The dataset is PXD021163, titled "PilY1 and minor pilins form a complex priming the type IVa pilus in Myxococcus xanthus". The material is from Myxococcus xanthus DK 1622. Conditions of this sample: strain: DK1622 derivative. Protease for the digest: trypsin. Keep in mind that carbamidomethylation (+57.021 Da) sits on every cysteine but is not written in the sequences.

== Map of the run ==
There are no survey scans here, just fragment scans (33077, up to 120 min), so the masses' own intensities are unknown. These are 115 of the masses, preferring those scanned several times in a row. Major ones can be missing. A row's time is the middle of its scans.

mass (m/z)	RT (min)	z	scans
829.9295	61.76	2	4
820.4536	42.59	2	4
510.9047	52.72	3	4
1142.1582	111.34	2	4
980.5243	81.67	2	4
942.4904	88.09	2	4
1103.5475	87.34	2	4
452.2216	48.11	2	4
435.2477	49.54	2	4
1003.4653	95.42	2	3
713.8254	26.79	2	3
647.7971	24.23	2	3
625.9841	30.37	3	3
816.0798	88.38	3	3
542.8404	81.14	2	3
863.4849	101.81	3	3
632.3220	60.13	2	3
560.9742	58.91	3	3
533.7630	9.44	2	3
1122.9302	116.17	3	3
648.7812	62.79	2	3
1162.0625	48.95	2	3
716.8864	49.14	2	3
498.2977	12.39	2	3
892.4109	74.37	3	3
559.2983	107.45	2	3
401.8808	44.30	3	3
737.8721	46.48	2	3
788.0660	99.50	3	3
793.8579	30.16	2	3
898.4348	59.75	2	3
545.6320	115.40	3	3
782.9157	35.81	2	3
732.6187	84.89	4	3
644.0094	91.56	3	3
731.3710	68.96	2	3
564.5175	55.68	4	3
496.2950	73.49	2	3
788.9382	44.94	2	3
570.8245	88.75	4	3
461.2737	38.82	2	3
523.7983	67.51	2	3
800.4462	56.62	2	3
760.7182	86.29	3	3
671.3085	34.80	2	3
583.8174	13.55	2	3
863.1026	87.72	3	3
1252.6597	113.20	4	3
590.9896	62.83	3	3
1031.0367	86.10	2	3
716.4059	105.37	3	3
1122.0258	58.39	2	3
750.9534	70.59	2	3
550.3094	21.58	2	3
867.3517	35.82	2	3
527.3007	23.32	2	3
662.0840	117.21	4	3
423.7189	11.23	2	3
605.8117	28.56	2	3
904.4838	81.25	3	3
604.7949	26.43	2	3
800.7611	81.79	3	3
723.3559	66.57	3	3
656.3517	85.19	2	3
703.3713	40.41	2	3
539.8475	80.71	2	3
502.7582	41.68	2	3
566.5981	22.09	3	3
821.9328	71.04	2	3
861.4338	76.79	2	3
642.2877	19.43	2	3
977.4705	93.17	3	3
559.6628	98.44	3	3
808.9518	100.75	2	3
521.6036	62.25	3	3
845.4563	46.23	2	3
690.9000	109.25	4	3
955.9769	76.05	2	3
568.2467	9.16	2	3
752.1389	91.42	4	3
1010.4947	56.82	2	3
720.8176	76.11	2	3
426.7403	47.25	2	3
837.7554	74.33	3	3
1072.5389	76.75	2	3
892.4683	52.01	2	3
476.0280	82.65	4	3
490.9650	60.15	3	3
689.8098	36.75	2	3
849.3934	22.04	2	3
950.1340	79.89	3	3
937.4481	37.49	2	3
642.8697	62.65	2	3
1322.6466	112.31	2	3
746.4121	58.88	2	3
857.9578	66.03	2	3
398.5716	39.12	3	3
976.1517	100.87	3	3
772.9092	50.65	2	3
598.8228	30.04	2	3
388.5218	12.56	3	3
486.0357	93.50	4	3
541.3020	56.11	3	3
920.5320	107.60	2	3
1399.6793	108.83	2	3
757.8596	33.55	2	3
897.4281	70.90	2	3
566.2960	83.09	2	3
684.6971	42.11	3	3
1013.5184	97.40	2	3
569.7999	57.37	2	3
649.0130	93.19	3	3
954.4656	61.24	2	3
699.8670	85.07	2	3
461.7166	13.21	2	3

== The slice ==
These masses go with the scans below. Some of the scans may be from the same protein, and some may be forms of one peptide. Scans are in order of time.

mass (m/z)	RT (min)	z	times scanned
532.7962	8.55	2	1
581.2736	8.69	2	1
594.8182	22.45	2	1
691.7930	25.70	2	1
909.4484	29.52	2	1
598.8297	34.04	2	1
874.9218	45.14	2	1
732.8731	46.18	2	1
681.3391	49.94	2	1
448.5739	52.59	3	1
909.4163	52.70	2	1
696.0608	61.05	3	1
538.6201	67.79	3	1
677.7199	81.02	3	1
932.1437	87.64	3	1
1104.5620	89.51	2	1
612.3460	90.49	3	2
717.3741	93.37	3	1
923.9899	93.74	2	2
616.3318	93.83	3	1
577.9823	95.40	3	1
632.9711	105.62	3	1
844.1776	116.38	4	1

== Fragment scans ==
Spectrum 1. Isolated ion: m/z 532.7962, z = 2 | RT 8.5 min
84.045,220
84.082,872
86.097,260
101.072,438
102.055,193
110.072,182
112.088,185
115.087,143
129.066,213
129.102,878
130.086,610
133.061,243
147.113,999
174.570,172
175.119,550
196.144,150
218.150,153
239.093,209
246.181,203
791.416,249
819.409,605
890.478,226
Peptide: KLEPGEHVR (speculative); else YAERELRK (speculative)
More than one sequence is compatible with the scan.
Identified fragments (top candidate): immonium E-H2O = 84.045, immonium K-NH3 = 84.082, immonium L/I = 86.097, immonium E = 102.055, immonium H = 110.072, immonium R-NH3 = 112.088, y1+ = 175.119, b7+ = 791.416, b8+ = 890.478

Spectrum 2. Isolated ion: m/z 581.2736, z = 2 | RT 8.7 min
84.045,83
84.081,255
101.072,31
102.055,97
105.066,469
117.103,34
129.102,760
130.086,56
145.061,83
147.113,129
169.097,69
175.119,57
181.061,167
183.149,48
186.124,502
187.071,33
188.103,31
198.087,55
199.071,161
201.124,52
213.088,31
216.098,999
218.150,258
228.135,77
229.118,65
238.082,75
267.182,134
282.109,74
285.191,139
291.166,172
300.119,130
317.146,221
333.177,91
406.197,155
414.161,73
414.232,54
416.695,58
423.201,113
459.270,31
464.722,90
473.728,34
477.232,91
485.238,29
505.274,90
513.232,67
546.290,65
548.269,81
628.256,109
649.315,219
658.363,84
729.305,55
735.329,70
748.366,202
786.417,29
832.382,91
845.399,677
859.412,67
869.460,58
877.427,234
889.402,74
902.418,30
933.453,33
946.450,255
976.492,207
Peptide: SQTPSDNVDAK (firm)
Identified fragments: immonium Q-NH3 = 84.045, immonium K-NH3 = 84.081, immonium Q = 101.072, y1-H2O+ = 129.102, y1-NH3+ = 130.086, y1+ = 147.113, a2+ = 188.103, b2-H2O+ = 198.087, b2-NH3+ = 199.071, y2-NH3+ = 201.124, b2+ = 216.098, y2+ = 218.150, b3-NH3+ = 300.119, b3+ = 317.146, y3+ = 333.177, internal PSDN = 414.161, y4-H2O+ = 414.232, y8++ = 423.201, y9-H2O++ = 464.722, y9++ = 473.728, internal PSDNV = 513.232, y5+ = 546.290, internal PSDNVD = 628.256, y8+ = 845.399, y9+ = 946.450
Likely interfering peptide: GKVEVTAADGSK (2+), giving b2+ = 186.124, b3+ = 285.191, y3+ = 291.166, y5+ = 477.232, y6+ = 548.269, y7+ = 649.315, y9+ = 877.427, y10+ = 976.492

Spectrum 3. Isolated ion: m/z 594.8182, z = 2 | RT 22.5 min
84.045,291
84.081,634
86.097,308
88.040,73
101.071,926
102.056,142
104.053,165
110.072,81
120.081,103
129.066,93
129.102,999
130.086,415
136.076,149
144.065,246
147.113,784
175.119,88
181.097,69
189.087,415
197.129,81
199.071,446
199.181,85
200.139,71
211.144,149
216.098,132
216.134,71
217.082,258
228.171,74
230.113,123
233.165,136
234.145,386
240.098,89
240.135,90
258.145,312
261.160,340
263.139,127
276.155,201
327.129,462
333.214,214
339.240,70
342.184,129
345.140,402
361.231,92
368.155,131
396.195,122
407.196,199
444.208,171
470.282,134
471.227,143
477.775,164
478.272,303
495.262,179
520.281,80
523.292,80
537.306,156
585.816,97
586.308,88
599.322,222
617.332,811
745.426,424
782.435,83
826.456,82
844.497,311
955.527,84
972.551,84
Peptide: DTQVKPLMEK (firm)
Identified fragments: immonium E-H2O = 84.045, immonium K-NH3 = 84.081, immonium L/I = 86.097, a1+ = 88.040, immonium Q = 101.071, immonium E = 102.056, immonium M = 104.053, y1-H2O+ = 129.102, y1-NH3+ = 130.086, y1+ = 147.113, a2+ = 189.087, b2-H2O+ = 199.071, internal PL = 211.144, b2+ = 217.082, internal VK = 228.171, internal TQ = 230.113, y2-H2O+ = 258.145, y2+ = 276.155, b3-H2O+ = 327.129, internal KPL = 339.240, internal PLM = 342.184, b3+ = 345.140, y3+ = 407.196, b4+ = 444.208, internal KPLM = 470.282, internal PLME = 471.227, y8-H2O++ = 477.775, y8-NH3++ = 478.272, y4+ = 520.281, y9++ = 537.306, prec-H2O++ = 585.816, prec-NH3++ = 586.308, y5-H2O+ = 599.322, y5+ = 617.332, y6+ = 745.426, b7+ = 782.435, y7+ = 844.497, y8-NH3+ = 955.527, y8+ = 972.551

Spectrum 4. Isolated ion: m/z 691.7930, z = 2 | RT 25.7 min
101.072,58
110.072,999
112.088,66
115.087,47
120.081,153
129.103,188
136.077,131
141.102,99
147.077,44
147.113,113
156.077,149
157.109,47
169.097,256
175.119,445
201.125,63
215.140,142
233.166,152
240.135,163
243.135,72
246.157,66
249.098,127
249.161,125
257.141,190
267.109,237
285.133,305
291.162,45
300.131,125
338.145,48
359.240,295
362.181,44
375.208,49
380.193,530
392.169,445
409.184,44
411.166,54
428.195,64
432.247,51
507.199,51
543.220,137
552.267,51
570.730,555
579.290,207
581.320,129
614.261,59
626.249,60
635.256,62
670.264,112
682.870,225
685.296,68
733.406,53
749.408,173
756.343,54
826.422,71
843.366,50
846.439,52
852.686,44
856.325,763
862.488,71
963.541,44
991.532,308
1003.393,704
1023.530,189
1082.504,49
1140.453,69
Peptide: IEHFGEYDGCR (firm)
Identified fragments: immonium H = 110.072, immonium R-NH3 = 112.088, immonium F = 120.081, immonium Y = 136.077, y1-H2O+ = 157.109, y1+ = 175.119, a2+ = 215.140, b2+ = 243.135, internal EH-H2O = 249.098, internal HF-CO = 257.141, internal EH = 267.109, internal HF = 285.133, b3-H2O+ = 362.181, b3+ = 380.193, y3+ = 392.169, y4+ = 507.199, y9++ = 570.730, y10-H2O++ = 626.249, y10++ = 635.256, y5+ = 670.264, y7+ = 856.325, y8+ = 1003.393, y9+ = 1140.453

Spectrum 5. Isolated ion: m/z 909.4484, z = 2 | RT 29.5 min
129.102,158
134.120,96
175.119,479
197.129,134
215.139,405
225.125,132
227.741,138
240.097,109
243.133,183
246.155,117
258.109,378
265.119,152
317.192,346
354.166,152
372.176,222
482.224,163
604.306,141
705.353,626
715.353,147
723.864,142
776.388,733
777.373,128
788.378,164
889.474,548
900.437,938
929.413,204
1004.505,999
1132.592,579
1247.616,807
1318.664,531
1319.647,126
Peptide: ELEQADKDLATGTEAAR (firm)
Identified fragments: y1+ = 175.119, a2+ = 215.139, b2-H2O+ = 225.125, internal EQ-H2O = 240.097, b2+ = 243.133, y2+ = 246.155, internal EQ = 258.109, y3+ = 317.192, b3-H2O+ = 354.166, b3+ = 372.176, b4-H2O+ = 482.224, y6+ = 604.306, y7+ = 705.353, y14-NH3++ = 715.353, y14++ = 723.864, y8+ = 776.388, y15++ = 788.378, y9+ = 889.474, prec-H2O++ = 900.437, b8+ = 929.413, y10+ = 1004.505, y11+ = 1132.592, y12+ = 1247.616, y13+ = 1318.664

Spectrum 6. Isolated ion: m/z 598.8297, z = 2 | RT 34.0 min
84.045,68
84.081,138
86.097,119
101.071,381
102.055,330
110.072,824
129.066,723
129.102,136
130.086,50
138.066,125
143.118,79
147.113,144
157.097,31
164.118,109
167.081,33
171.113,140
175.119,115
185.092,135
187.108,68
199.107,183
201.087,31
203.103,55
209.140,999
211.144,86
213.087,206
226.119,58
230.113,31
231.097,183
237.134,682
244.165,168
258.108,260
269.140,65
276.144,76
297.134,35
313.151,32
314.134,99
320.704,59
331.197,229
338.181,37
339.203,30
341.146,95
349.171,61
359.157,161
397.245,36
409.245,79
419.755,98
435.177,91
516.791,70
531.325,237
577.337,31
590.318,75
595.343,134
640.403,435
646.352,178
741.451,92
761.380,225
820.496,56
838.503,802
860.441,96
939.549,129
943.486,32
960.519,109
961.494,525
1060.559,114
Peptide: GAETPTPLVSPK (good)
Identified fragments: immonium E-H2O = 84.045, immonium K-NH3 = 84.081, immonium L/I = 86.097, a2+ = 101.071, immonium E = 102.055, b2+ = 129.066, y1-H2O+ = 129.102, y1-NH3+ = 130.086, y1+ = 147.113, a3+ = 230.113, y2+ = 244.165, b3+ = 258.108, y6++ = 320.704, y3+ = 331.197, b4-H2O+ = 341.146, b4+ = 359.157, internal PLVS = 397.245, internal PTPL = 409.245, y8++ = 419.755, prec-NH3++ = 590.318, internal PTPLVS = 595.343, y6+ = 640.403, y7+ = 741.451, y8-H2O+ = 820.496, y8+ = 838.503, y9+ = 939.549

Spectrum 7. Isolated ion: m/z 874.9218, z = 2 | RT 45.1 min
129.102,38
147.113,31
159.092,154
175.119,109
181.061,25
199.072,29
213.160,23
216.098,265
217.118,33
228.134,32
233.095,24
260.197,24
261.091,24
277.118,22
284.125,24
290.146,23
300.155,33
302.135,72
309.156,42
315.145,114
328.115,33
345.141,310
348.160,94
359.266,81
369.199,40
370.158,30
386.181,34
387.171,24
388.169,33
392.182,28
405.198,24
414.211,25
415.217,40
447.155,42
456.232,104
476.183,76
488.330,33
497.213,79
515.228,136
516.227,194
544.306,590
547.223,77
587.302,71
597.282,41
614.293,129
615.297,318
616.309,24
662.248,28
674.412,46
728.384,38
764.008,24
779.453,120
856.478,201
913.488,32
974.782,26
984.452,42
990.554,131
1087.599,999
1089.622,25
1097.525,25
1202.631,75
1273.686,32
Peptide: SQEMADPPNPLLSGHR (firm)
Identified fragments: y1+ = 175.119, b2-NH3+ = 199.072, b2+ = 216.098, internal EM-CO = 233.095, internal EM = 261.091, internal ADP = 284.125, internal PPN = 309.156, b3-NH3+ = 328.115, b3+ = 345.141, y3+ = 369.199, internal EMAD = 447.155, y4+ = 456.232, b4+ = 476.183, y10++ = 544.306, b5+ = 547.223, b6+ = 662.248, y7+ = 779.453, y9+ = 990.554, y10+ = 1087.599, y11+ = 1202.631

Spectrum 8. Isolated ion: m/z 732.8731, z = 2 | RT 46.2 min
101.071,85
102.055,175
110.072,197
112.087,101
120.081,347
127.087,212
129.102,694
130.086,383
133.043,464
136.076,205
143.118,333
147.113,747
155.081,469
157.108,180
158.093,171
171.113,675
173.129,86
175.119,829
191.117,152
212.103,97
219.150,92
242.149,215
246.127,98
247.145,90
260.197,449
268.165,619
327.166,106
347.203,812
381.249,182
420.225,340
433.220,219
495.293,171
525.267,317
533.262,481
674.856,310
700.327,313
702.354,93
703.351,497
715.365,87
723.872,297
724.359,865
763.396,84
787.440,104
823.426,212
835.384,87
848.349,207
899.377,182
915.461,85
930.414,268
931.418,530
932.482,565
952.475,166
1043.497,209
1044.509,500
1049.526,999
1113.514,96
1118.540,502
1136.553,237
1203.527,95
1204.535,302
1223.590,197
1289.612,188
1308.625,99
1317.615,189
Peptide: VAASSPEGTTFELR (firm)
Identified fragments: immonium E = 102.055, immonium R-NH3 = 112.087, immonium F = 120.081, a2+ = 143.118, y1-H2O+ = 157.108, y1-NH3+ = 158.093, b2+ = 171.113, y1+ = 175.119, b3+ = 242.149, y9++ = 525.267, prec-NH3++ = 724.359, y7+ = 823.426, y8+ = 952.475, y9+ = 1049.526, y10-H2O+ = 1118.540, y10+ = 1136.553, y11+ = 1223.590

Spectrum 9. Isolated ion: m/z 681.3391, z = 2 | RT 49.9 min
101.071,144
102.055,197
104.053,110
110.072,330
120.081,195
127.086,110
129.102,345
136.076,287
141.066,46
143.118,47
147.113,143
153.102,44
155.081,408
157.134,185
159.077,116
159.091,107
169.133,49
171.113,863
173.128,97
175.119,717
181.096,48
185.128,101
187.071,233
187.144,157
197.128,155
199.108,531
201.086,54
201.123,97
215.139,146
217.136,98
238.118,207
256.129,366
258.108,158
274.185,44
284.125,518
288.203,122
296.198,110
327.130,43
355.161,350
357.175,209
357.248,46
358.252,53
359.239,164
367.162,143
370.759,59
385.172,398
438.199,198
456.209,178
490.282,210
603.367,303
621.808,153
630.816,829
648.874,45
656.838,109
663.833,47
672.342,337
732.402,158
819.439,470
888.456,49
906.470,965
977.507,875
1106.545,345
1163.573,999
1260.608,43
Peptide: TPGEASSELMAIR (firm)
Identified fragments: immonium E = 102.055, immonium M = 104.053, internal PG-CO = 127.086, internal AS-H2O = 141.066, internal PG = 155.081, internal AI-CO = 157.134, internal AS = 159.077, a2+ = 171.113, y1+ = 175.119, b2-H2O+ = 181.096, internal AI = 185.128, internal GE = 187.071, b2+ = 199.108, internal EA = 201.086, b3-H2O+ = 238.118, b3+ = 256.129, internal GEA = 258.108, internal PGE = 284.125, y2+ = 288.203, internal PGEA = 355.161, a4+ = 357.175, y3+ = 359.239, b4-H2O+ = 367.162, b4+ = 385.172, b5-H2O+ = 438.199, b5+ = 456.209, y4+ = 490.282, y5+ = 603.367, y12-H2O++ = 621.808, y12++ = 630.816, prec-H2O++ = 672.342, y6+ = 732.402, y7+ = 819.439, y8-H2O+ = 888.456, y8+ = 906.470, y9+ = 977.507, y10+ = 1106.545, y11+ = 1163.573

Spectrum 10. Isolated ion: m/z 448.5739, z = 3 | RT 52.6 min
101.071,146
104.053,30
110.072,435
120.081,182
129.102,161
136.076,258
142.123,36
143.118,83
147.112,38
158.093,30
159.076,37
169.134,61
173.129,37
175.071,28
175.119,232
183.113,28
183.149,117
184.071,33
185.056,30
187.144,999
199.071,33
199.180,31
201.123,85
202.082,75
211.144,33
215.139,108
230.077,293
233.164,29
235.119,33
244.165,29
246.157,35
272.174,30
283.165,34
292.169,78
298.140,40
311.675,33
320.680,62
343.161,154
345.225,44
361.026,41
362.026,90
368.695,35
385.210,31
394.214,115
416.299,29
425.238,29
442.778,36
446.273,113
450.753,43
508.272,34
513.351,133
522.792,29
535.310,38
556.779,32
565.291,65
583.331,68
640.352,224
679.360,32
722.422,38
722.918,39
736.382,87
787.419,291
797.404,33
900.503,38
Peptide: TLNDIFGHTVAR (firm)
Identified fragments: immonium H = 110.072, immonium F = 120.081, y1-NH3+ = 158.093, internal TV-CO = 173.129, y1+ = 175.119, internal TV-H2O = 183.113, a2+ = 187.144, internal TV = 201.123, internal ND-CO = 202.082, b2+ = 215.139, internal ND = 230.077, y2+ = 246.157, y5-H2O++ = 283.165, y5++ = 292.169, y6-H2O++ = 311.675, y6++ = 320.680, internal LND = 343.161, y3+ = 345.225, y7-H2O++ = 385.210, y7++ = 394.214, y4+ = 446.273, y8++ = 450.753, y9++ = 508.272, y10-NH3++ = 556.779, y10++ = 565.291, y5+ = 583.331, y6+ = 640.352, y7+ = 787.419, y8+ = 900.503

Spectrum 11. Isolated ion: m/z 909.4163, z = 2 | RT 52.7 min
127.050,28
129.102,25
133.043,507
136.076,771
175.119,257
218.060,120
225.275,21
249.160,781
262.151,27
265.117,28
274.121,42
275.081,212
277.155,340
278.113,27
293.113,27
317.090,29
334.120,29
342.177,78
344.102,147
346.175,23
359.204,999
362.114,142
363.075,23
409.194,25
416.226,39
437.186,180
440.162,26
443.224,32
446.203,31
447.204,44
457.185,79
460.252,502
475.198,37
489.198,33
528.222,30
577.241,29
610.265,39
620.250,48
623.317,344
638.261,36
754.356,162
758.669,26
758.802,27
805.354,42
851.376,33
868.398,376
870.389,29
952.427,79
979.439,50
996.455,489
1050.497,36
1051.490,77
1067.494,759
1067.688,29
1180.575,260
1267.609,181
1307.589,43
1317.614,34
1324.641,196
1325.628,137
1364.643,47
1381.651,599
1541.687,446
Peptide: YLCGGSLAQNMYTPSR (firm)
Identified fragments: immonium C(cam) = 133.043, immonium Y = 136.076, y1+ = 175.119, internal CG = 218.060, a2+ = 249.160, y2+ = 262.151, internal YT = 265.117, internal LC = 274.121, internal CGG = 275.081, b2+ = 277.155, y3-NH3+ = 342.177, y3+ = 359.204, internal CGGS = 362.114, a3+ = 409.194, b3+ = 437.186, y4-NH3+ = 443.224, y4+ = 460.252, a6+ = 610.265, b6-H2O+ = 620.250, y5+ = 623.317, b6+ = 638.261, y6+ = 754.356, y7-NH3+ = 851.376, y7+ = 868.398, y8-NH3+ = 979.439, y8+ = 996.455, y9+ = 1067.494, y10+ = 1180.575, y11+ = 1267.609, y12+ = 1324.641, y13+ = 1381.651, y14+ = 1541.687

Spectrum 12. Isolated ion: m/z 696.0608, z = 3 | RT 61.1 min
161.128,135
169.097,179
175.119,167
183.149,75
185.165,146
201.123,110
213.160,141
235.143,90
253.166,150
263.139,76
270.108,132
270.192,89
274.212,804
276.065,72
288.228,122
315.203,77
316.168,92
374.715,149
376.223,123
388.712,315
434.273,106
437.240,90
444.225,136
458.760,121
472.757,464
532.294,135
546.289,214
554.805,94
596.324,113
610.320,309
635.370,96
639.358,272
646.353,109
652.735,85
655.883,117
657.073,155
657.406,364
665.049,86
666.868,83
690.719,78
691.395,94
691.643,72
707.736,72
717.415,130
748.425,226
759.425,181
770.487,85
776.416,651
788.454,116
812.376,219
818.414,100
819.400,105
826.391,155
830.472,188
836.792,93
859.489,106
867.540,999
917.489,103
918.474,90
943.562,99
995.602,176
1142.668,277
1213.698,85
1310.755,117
Peptide: LRPSANHPAFQPLAQGLLR (firm)
Identified fragments: internal PA = 169.097, y1+ = 175.119, b2-NH3+ = 253.166, b2+ = 270.192, internal PAF = 316.168, b7++ = 388.712, y8++ = 434.273, b8++ = 437.240, internal PAFQ = 444.225, b9++ = 472.757, b10++ = 546.289, b11++ = 610.320, b6+ = 639.358, y12++ = 655.883, y6+ = 657.406, a7+ = 748.425, y7+ = 770.487, b7+ = 776.416, y8+ = 867.540, y9+ = 995.602, y10+ = 1142.668, y11+ = 1213.698, y12+ = 1310.755

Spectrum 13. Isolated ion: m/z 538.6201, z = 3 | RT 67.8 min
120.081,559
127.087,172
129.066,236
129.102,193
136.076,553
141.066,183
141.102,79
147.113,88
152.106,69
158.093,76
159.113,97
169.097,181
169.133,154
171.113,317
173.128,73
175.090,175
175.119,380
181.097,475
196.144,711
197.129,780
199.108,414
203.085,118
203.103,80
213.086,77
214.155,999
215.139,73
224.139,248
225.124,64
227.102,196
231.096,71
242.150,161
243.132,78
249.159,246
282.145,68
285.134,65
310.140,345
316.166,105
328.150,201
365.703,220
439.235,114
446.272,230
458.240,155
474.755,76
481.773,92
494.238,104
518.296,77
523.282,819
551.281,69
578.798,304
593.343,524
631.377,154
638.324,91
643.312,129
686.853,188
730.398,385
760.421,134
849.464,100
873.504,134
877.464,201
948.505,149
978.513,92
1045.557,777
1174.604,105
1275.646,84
Peptide: QLPTEPAFHFSALR (firm)
Identified fragments: immonium F = 120.081, internal PA-CO = 141.102, y1-NH3+ = 158.093, internal PA = 169.097, internal PT-CO = 171.113, y1+ = 175.119, internal PT-H2O = 181.097, internal PT = 199.108, internal TE-CO = 203.103, internal TE-H2O = 213.086, a2+ = 214.155, b2-H2O+ = 224.139, b2-NH3+ = 225.124, internal EP = 227.102, internal TE = 231.096, b2+ = 242.150, internal FH = 285.134, internal PTE-H2O = 310.140, internal PAF = 316.166, internal PTE = 328.150, y6++ = 365.703, y7++ = 439.235, y4+ = 446.272, y12+++ = 458.240, y8++ = 474.755, y9++ = 523.282, b5-H2O+ = 551.281, y10-H2O++ = 578.798, y5+ = 593.343, y11++ = 638.324, internal PTEPAF = 643.312, y12++ = 686.853, y6+ = 730.398, y7+ = 877.464, y8+ = 948.505, y9+ = 1045.557, y10+ = 1174.604, y11+ = 1275.646

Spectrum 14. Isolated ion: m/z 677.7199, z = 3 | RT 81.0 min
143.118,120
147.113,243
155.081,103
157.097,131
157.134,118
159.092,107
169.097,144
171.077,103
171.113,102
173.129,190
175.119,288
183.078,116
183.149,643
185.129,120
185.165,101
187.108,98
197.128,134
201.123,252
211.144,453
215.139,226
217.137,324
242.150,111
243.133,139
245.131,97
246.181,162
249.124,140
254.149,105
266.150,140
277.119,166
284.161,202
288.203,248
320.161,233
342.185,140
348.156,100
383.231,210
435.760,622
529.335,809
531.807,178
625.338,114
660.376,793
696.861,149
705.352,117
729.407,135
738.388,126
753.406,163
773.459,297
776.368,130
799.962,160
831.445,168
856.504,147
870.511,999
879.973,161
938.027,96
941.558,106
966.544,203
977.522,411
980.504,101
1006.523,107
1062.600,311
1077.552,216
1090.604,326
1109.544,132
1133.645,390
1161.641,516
Peptide: VGYLARPYGLAPIMPSVVK (firm)
Identified fragments: internal GL-CO = 143.118, y1+ = 147.113, b2+ = 157.097, internal LA-CO = 157.134, internal AP = 169.097, internal GL = 171.113, y3++ = 173.129, internal PI-CO = 183.149, internal LA = 185.129, internal SV = 187.108, internal PI = 211.144, internal IM-CO = 217.137, internal GLA = 242.150, internal IM = 245.131, y2+ = 246.181, internal PSV-H2O = 266.150, internal PSV = 284.161, b3+ = 320.161, internal PIM = 342.185, internal PSVV = 383.231, y8++ = 435.760, y5+ = 529.335, internal PIMPSV = 625.338, b6+ = 660.376, y7+ = 773.459, y15++ = 799.962, y16++ = 856.504, y8+ = 870.511, y17++ = 938.027, y9+ = 941.558, y18++ = 966.544, b9+ = 977.522, b10+ = 1090.604, a11+ = 1133.645, b11+ = 1161.641

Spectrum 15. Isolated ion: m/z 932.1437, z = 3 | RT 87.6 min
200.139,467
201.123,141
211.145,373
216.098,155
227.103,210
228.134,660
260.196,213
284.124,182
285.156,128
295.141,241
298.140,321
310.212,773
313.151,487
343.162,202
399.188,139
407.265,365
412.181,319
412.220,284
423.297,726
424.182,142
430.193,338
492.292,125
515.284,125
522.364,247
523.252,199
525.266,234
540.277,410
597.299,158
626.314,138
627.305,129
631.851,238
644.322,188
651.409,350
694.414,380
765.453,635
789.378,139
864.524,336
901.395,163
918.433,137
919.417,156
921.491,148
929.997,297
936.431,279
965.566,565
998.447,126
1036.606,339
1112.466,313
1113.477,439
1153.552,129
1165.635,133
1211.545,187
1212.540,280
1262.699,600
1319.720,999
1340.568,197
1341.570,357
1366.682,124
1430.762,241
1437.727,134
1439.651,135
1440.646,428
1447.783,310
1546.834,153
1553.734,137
Peptide: NLDSITYEPSQVQGPEATVASTVFIK (firm)
Identified fragments: a2+ = 200.139, internal SI = 201.123, internal SQ = 216.098, internal EP = 227.103, b2+ = 228.134, y2+ = 260.196, internal GPE = 284.124, internal VQG = 285.156, internal PSQ-H2O = 295.141, internal PEA = 298.140, internal PSQ = 313.151, b3+ = 343.162, internal PEAT = 399.188, y3+ = 407.265, b4-H2O+ = 412.181, internal PSQV = 412.220, b4+ = 430.193, b5-H2O+ = 525.266, internal PSQVQ = 540.277, internal PSQVQG = 597.299, b6-H2O+ = 626.314, b6-NH3+ = 627.305, y12++ = 631.851, b6+ = 644.322, y6+ = 694.414, y7+ = 765.453, b7-H2O+ = 789.378, y8+ = 864.524, b8-H2O+ = 918.433, b8-NH3+ = 919.417, y18-NH3++ = 921.491, y18++ = 929.997, b8+ = 936.431, y9+ = 965.566, y10+ = 1036.606, y11+ = 1165.635, y12+ = 1262.699, y13+ = 1319.720, y14-NH3+ = 1430.762, y14+ = 1447.783, y15+ = 1546.834

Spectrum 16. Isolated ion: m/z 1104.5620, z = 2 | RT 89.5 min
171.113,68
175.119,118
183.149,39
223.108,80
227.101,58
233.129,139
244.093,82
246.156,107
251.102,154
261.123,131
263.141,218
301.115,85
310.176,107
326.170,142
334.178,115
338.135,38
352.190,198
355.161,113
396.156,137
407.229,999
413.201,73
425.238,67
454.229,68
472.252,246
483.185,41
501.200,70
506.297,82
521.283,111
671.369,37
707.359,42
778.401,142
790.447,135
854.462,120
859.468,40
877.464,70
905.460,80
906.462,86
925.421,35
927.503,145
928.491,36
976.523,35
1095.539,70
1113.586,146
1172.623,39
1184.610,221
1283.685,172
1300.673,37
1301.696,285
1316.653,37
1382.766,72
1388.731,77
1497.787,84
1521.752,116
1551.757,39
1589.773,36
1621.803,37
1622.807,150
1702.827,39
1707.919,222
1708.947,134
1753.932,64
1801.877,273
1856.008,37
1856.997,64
Peptide: YSYSPLDVVAWHGNLVPYK (firm)
Identified fragments: internal VA = 171.113, a2+ = 223.108, internal PY-CO = 233.129, b2+ = 251.102, internal PY = 261.123, y2+ = 310.176, internal PLD = 326.170, internal SYS = 338.135, b3-H2O+ = 396.156, y3+ = 407.229, internal SPLD = 413.201, internal PLDV = 425.238, b4-H2O+ = 483.185, b4+ = 501.200, y4+ = 506.297, y7+ = 790.447, y15++ = 854.462, b8+ = 925.421, y8+ = 927.503, b10+ = 1095.539, y9+ = 1113.586, y10+ = 1184.610, y11+ = 1283.685, y12+ = 1382.766, y13+ = 1497.787, b15+ = 1702.827, y15+ = 1707.919, b16+ = 1801.877

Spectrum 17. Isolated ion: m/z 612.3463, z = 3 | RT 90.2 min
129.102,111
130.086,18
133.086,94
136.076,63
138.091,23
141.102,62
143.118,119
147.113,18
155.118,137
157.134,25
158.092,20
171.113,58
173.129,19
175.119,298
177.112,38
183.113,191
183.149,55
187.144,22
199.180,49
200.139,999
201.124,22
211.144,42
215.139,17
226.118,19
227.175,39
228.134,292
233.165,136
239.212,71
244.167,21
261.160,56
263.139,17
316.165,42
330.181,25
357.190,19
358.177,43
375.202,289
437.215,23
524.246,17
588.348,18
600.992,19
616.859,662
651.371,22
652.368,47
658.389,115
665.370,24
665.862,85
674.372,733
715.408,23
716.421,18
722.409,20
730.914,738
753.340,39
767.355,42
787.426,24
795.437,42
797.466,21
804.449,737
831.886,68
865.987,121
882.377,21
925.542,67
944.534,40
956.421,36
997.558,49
Peptide: NLFLDGTLFRPSISVR (good)
Identified fragments: y1-NH3+ = 158.092, internal SI-CO = 173.129, y1+ = 175.119, internal SI-H2O = 183.113, internal TL-CO = 187.144, a2+ = 200.139, internal SI = 201.124, internal TL = 215.139, b2+ = 228.134, internal LF-CO = 233.165, internal LF = 261.160, b3-H2O+ = 357.190, b3-NH3+ = 358.177, b3+ = 375.202, y10++ = 588.348, y11++ = 616.859, y6+ = 658.389, y12-H2O++ = 665.370, y12-NH3++ = 665.862, y12++ = 674.372, y13++ = 730.914, y14-H2O++ = 795.437, y7-NH3+ = 797.466, y14++ = 804.449, y8-NH3+ = 944.534

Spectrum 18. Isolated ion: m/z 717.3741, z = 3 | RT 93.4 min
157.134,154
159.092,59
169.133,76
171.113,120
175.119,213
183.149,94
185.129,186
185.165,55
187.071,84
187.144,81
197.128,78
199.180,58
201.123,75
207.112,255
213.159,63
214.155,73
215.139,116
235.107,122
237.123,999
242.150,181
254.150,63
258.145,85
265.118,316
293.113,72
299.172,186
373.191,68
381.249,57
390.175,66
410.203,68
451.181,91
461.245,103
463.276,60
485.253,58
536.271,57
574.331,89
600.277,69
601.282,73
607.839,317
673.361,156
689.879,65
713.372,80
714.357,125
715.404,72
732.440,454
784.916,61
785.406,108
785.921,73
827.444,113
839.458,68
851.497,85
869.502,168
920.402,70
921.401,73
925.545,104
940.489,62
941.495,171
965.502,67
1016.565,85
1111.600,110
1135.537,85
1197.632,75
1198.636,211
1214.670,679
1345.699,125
Peptide: TYEGIQLMPTFHPAYLLR (good)
Identified fragments: internal GI = 171.113, y1+ = 175.119, internal EG = 187.071, internal AY-CO = 207.112, internal IQ-CO = 214.155, internal AY = 235.107, a2+ = 237.123, internal IQ = 242.150, b2+ = 265.118, internal YE = 293.113, internal GIQ = 299.172, internal QLM = 373.191, b4+ = 451.181, y10++ = 607.839, y11++ = 673.361, y6+ = 732.440, y13-H2O++ = 784.916, y7+ = 869.502, y8+ = 1016.565, y10-NH3+ = 1197.632, y10+ = 1214.670, y11+ = 1345.699

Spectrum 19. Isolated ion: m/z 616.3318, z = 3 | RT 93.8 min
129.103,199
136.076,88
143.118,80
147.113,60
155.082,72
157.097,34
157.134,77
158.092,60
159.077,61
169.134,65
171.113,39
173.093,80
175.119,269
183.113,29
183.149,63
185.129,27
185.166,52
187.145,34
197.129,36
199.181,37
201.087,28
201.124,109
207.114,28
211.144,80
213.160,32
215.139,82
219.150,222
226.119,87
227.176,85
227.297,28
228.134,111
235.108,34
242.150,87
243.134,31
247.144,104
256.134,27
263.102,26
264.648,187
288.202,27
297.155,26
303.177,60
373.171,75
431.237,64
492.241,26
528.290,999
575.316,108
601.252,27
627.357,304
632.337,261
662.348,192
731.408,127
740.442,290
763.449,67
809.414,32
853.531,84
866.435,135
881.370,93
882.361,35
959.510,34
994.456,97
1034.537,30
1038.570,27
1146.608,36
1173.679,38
Peptide: VFFDADGELLIVPQAGR (good)
Identified fragments: y1-NH3+ = 158.092, internal VP-CO = 169.134, y1+ = 175.119, internal IV-CO = 185.166, internal VP = 197.129, internal LL-CO = 199.181, internal IV = 213.160, internal EL-CO = 215.139, a2+ = 219.150, internal PQ = 226.119, internal LL = 227.176, internal FD-CO = 235.108, internal EL = 243.134, b2+ = 247.144, y5-NH3++ = 256.134, internal FD = 263.102, y5++ = 264.648, internal PQA = 297.155, y3+ = 303.177, y4+ = 431.237, y5+ = 528.290, y6+ = 627.357, y7+ = 740.442, y8+ = 853.531, b8+ = 881.370, b9+ = 994.456

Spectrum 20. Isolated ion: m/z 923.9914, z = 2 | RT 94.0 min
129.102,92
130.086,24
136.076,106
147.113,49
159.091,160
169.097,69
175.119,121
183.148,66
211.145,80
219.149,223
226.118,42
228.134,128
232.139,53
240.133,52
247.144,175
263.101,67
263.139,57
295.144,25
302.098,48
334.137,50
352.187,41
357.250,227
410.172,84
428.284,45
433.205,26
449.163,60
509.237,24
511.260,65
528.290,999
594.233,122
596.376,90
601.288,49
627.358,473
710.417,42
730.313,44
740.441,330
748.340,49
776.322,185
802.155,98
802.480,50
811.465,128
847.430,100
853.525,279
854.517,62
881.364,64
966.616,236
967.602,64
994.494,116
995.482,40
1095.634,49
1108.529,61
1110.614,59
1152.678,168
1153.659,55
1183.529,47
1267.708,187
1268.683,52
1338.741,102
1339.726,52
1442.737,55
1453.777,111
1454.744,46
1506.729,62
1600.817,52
The same neutral mass as scan 19, in a different charge state and at about the same time. The peaks in common include scan 19's b2+, b8+, y1+, y5+, y6+, y7+ and y8+.
Peptide: VFFDADGELLIVPQAGR (firm)
Identified fragments: y1+ = 175.119, a2+ = 219.149, internal PQ = 226.118, y2+ = 232.139, b2+ = 247.144, internal FD = 263.101, internal FF = 295.144, internal DAD = 302.098, internal FDA = 334.137, internal FFD = 410.172, internal FDAD = 449.163, b4+ = 509.237, y5-NH3+ = 511.260, y5+ = 528.290, y6+ = 627.358, y7+ = 740.441, y8+ = 853.525, b8+ = 881.364, y9+ = 966.616, y10+ = 1095.634, y11+ = 1152.678, y12+ = 1267.708, y13+ = 1338.741, y14+ = 1453.777, y15+ = 1600.817

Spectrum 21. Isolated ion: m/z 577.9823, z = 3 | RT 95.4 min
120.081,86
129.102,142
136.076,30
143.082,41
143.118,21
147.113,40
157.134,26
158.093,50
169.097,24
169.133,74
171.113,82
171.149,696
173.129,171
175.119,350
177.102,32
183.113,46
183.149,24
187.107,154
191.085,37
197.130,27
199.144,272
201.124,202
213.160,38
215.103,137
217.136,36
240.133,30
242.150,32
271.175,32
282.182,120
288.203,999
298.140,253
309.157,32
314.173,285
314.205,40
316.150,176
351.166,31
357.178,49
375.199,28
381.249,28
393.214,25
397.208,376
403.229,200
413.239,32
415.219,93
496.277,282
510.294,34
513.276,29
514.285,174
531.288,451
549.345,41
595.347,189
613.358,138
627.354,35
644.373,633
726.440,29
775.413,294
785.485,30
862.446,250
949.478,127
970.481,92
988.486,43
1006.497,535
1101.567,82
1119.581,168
Peptide: VVDVTVLGSSMLQDIR (firm)
Identified fragments: internal LG-CO = 143.118, y1-NH3+ = 158.093, internal LG = 171.113, a2+ = 171.149, internal VT-CO = 173.129, y1+ = 175.119, internal VT-H2O = 183.113, internal VD-CO = 187.107, b2+ = 199.144, internal VT = 201.124, internal VL = 213.160, internal VD = 215.103, internal LQ = 242.150, y2-NH3+ = 271.175, y2+ = 288.203, internal DVT-H2O = 298.140, b3+ = 314.173, internal TVL = 314.205, internal DVT = 316.150, internal LQD = 357.178, y3+ = 403.229, b4+ = 413.239, internal VDVT = 415.219, b5-H2O+ = 496.277, y4-H2O+ = 513.276, b5+ = 514.285, y4+ = 531.288, b6-H2O+ = 595.347, b6+ = 613.358, y5+ = 644.373, b7+ = 726.440, y6+ = 775.413, y7+ = 862.446, y8+ = 949.478, y9-H2O+ = 988.486, y9+ = 1006.497, y10-H2O+ = 1101.567, y10+ = 1119.581

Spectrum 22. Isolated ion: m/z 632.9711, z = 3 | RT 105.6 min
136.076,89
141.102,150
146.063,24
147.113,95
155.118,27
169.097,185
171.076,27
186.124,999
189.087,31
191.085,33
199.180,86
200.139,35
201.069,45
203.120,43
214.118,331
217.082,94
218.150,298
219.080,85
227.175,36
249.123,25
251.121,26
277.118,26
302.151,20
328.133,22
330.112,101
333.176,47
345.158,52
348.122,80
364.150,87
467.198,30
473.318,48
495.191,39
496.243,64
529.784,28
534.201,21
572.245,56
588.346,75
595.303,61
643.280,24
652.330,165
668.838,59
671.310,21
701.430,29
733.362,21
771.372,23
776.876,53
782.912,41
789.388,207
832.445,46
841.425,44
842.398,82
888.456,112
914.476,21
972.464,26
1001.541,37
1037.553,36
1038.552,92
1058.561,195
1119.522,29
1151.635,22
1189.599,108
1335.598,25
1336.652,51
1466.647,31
Peptide: NVMSEFMGLVHGVYDAK (firm)
Identified fragments: immonium Y = 136.076, y1+ = 147.113, a2+ = 186.124, internal SE-CO = 189.087, internal MS-CO = 191.085, y2-H2O+ = 200.139, internal MS-H2O = 201.069, b2+ = 214.118, internal SE = 217.082, y2+ = 218.150, internal MS = 219.080, internal EF-CO = 249.123, internal EF = 277.118, internal MGL = 302.151, b3-NH3+ = 328.133, internal MSE-H2O = 330.112, y3+ = 333.176, b3+ = 345.158, internal MSE = 348.122, internal SEF = 364.150, internal MSEF = 495.191, y4+ = 496.243, y10++ = 529.784, y5+ = 595.303, y6+ = 652.330, y12++ = 668.838, y13++ = 733.362, y7-H2O+ = 771.372, y14++ = 776.876, y7+ = 789.388, y15++ = 842.398, y8+ = 888.456, y9+ = 1001.541, y10+ = 1058.561, y11+ = 1189.599

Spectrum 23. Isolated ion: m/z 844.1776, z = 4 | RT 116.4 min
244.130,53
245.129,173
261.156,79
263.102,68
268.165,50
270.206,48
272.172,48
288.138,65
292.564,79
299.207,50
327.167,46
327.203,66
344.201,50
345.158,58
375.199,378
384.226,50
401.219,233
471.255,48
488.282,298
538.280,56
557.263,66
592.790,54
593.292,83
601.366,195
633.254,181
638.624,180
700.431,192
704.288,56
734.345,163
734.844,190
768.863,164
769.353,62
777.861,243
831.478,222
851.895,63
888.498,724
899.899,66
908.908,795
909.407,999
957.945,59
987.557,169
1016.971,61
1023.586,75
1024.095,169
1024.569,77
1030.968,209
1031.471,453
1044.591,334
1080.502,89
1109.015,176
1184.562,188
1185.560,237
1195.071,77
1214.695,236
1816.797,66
Peptide: FGPHVQYHFAPDASFDPFVGLGVGMVLLNNK (firm)
Identified fragments: y2-NH3+ = 244.130, internal PF = 245.129, y2+ = 261.156, internal FD = 263.102, internal VGM = 288.138, internal VGLG = 327.203, internal MVL = 344.201, internal GVGM = 345.158, y3+ = 375.199, internal PFVG = 401.219, y4-NH3+ = 471.255, y4+ = 488.282, b5+ = 538.280, b9++ = 557.263, b10++ = 592.790, y5+ = 601.366, internal PDASFD = 633.254, b17+++ = 638.624, y6+ = 700.431, b13++ = 734.345, b13++ isotope = 734.844, b14-H2O++ = 768.863, b14-NH3++ = 769.353, b14++ = 777.861, y7+ = 831.478, y8+ = 888.498, b16-H2O++ = 899.899, b16++ = 908.908, b16++ isotope = 909.407, y9+ = 987.557, b18++ = 1030.968, b18++ isotope = 1031.471, y10+ = 1044.591, b19++ = 1080.502, b20++ = 1109.015, b10+ = 1184.562, b22-NH3++ = 1185.560, y12+ = 1214.695, b16+ = 1816.797

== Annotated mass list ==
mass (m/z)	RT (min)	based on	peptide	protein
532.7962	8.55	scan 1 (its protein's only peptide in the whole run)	KLEPGEHVR (only a guess)	Lipoprotein (A0AAE6G6U8), if the peptide is right (rests on one peptide)
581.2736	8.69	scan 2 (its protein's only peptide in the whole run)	SQTPSDNVDAK	difB (rests on one peptide)
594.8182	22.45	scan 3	DTQVKPLMEK	Toluene tolerance protein (Q1CY82)
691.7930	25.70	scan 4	IEHFGEYDGCR	Lipid A deacylase LpxR family protein (Q1D5T4)
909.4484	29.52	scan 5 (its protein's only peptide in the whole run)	ELEQADKDLATGTEAAR	Uncharacterized protein (Q1D4Z4) (rests on one peptide)
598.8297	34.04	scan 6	GAETPTPLVSPK	Long-chain-fatty-acid--CoA ligase (Q1D9B8)
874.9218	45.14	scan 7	SQEMADPPNPLLSGHR	Lipid A deacylase LpxR family protein (Q1D5T4)
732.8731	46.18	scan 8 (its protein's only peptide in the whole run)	VAASSPEGTTFELR	phoR3 (rests on one peptide)
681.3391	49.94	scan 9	TPGEASSELMAIR	Lipid A deacylase LpxR family protein (Q1D5T4)
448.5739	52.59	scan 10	TLNDIFGHTVAR	Lipid A deacylase LpxR family protein (Q1D5T4)
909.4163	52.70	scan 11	YLCGGSLAQNMYTPSR	Lipid A deacylase LpxR family protein (Q1D5T4)
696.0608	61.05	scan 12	LRPSANHPAFQPLAQGLLR	hmgA
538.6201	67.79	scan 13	QLPTEPAFHFSALR	Lipid A deacylase LpxR family protein (Q1D5T4)
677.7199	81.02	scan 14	VGYLARPYGLAPIMPSVVK	Lipid A deacylase LpxR family protein (Q1D5T4)
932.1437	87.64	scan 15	NLDSITYEPSQVQGPEATVASTVFIK	Toluene tolerance protein (Q1CY82)
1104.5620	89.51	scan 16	YSYSPLDVVAWHGNLVPYK	hmgA
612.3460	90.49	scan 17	NLFLDGTLFRPSISVR	Lipid A deacylase LpxR family protein (Q1D5T4)
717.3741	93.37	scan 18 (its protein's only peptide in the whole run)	TYEGIQLMPTFHPAYLLR	Type-4 uracil-DNA glycosylase (Q1D457) (rests on one peptide)
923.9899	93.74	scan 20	VFFDADGELLIVPQAGR	hmgA
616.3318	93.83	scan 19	VFFDADGELLIVPQAGR	hmgA
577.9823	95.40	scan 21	VVDVTVLGSSMLQDIR	Toluene tolerance protein (Q1CY82)
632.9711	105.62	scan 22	NVMSEFMGLVHGVYDAK	hmgA
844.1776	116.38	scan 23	FGPHVQYHFAPDASFDPFVGLGVGMVLLNNK	Outer membrane protein beta-barrel domain-containing protein (Q1D139)

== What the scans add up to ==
- Scans 3, 15 and 21: 3 peptides of Toluene tolerance protein (MXAN_6518, Q1CY82). These scans cover residues 98-123 and 146-171 of its 191 residues.
- Scans 4, 7, 9, 10, 11, 13, 14 and 17: 8 peptides of Lipid A deacylase LpxR family protein (MXAN_3807, Q1D5T4). These scans cover residues 54-64, 80-95, 163-174, 182-195, 230-248, 255-267, 288-303 and 332-347 of its 357 residues.
- Scans 12, 16, 19, 20 and 22: 4 peptides of Homogentisate 1,2-dioxygenase (hmgA, Q1D8L9). These scans cover residues 70-88, 150-166, 261-279 and 340-356 of its 437 residues.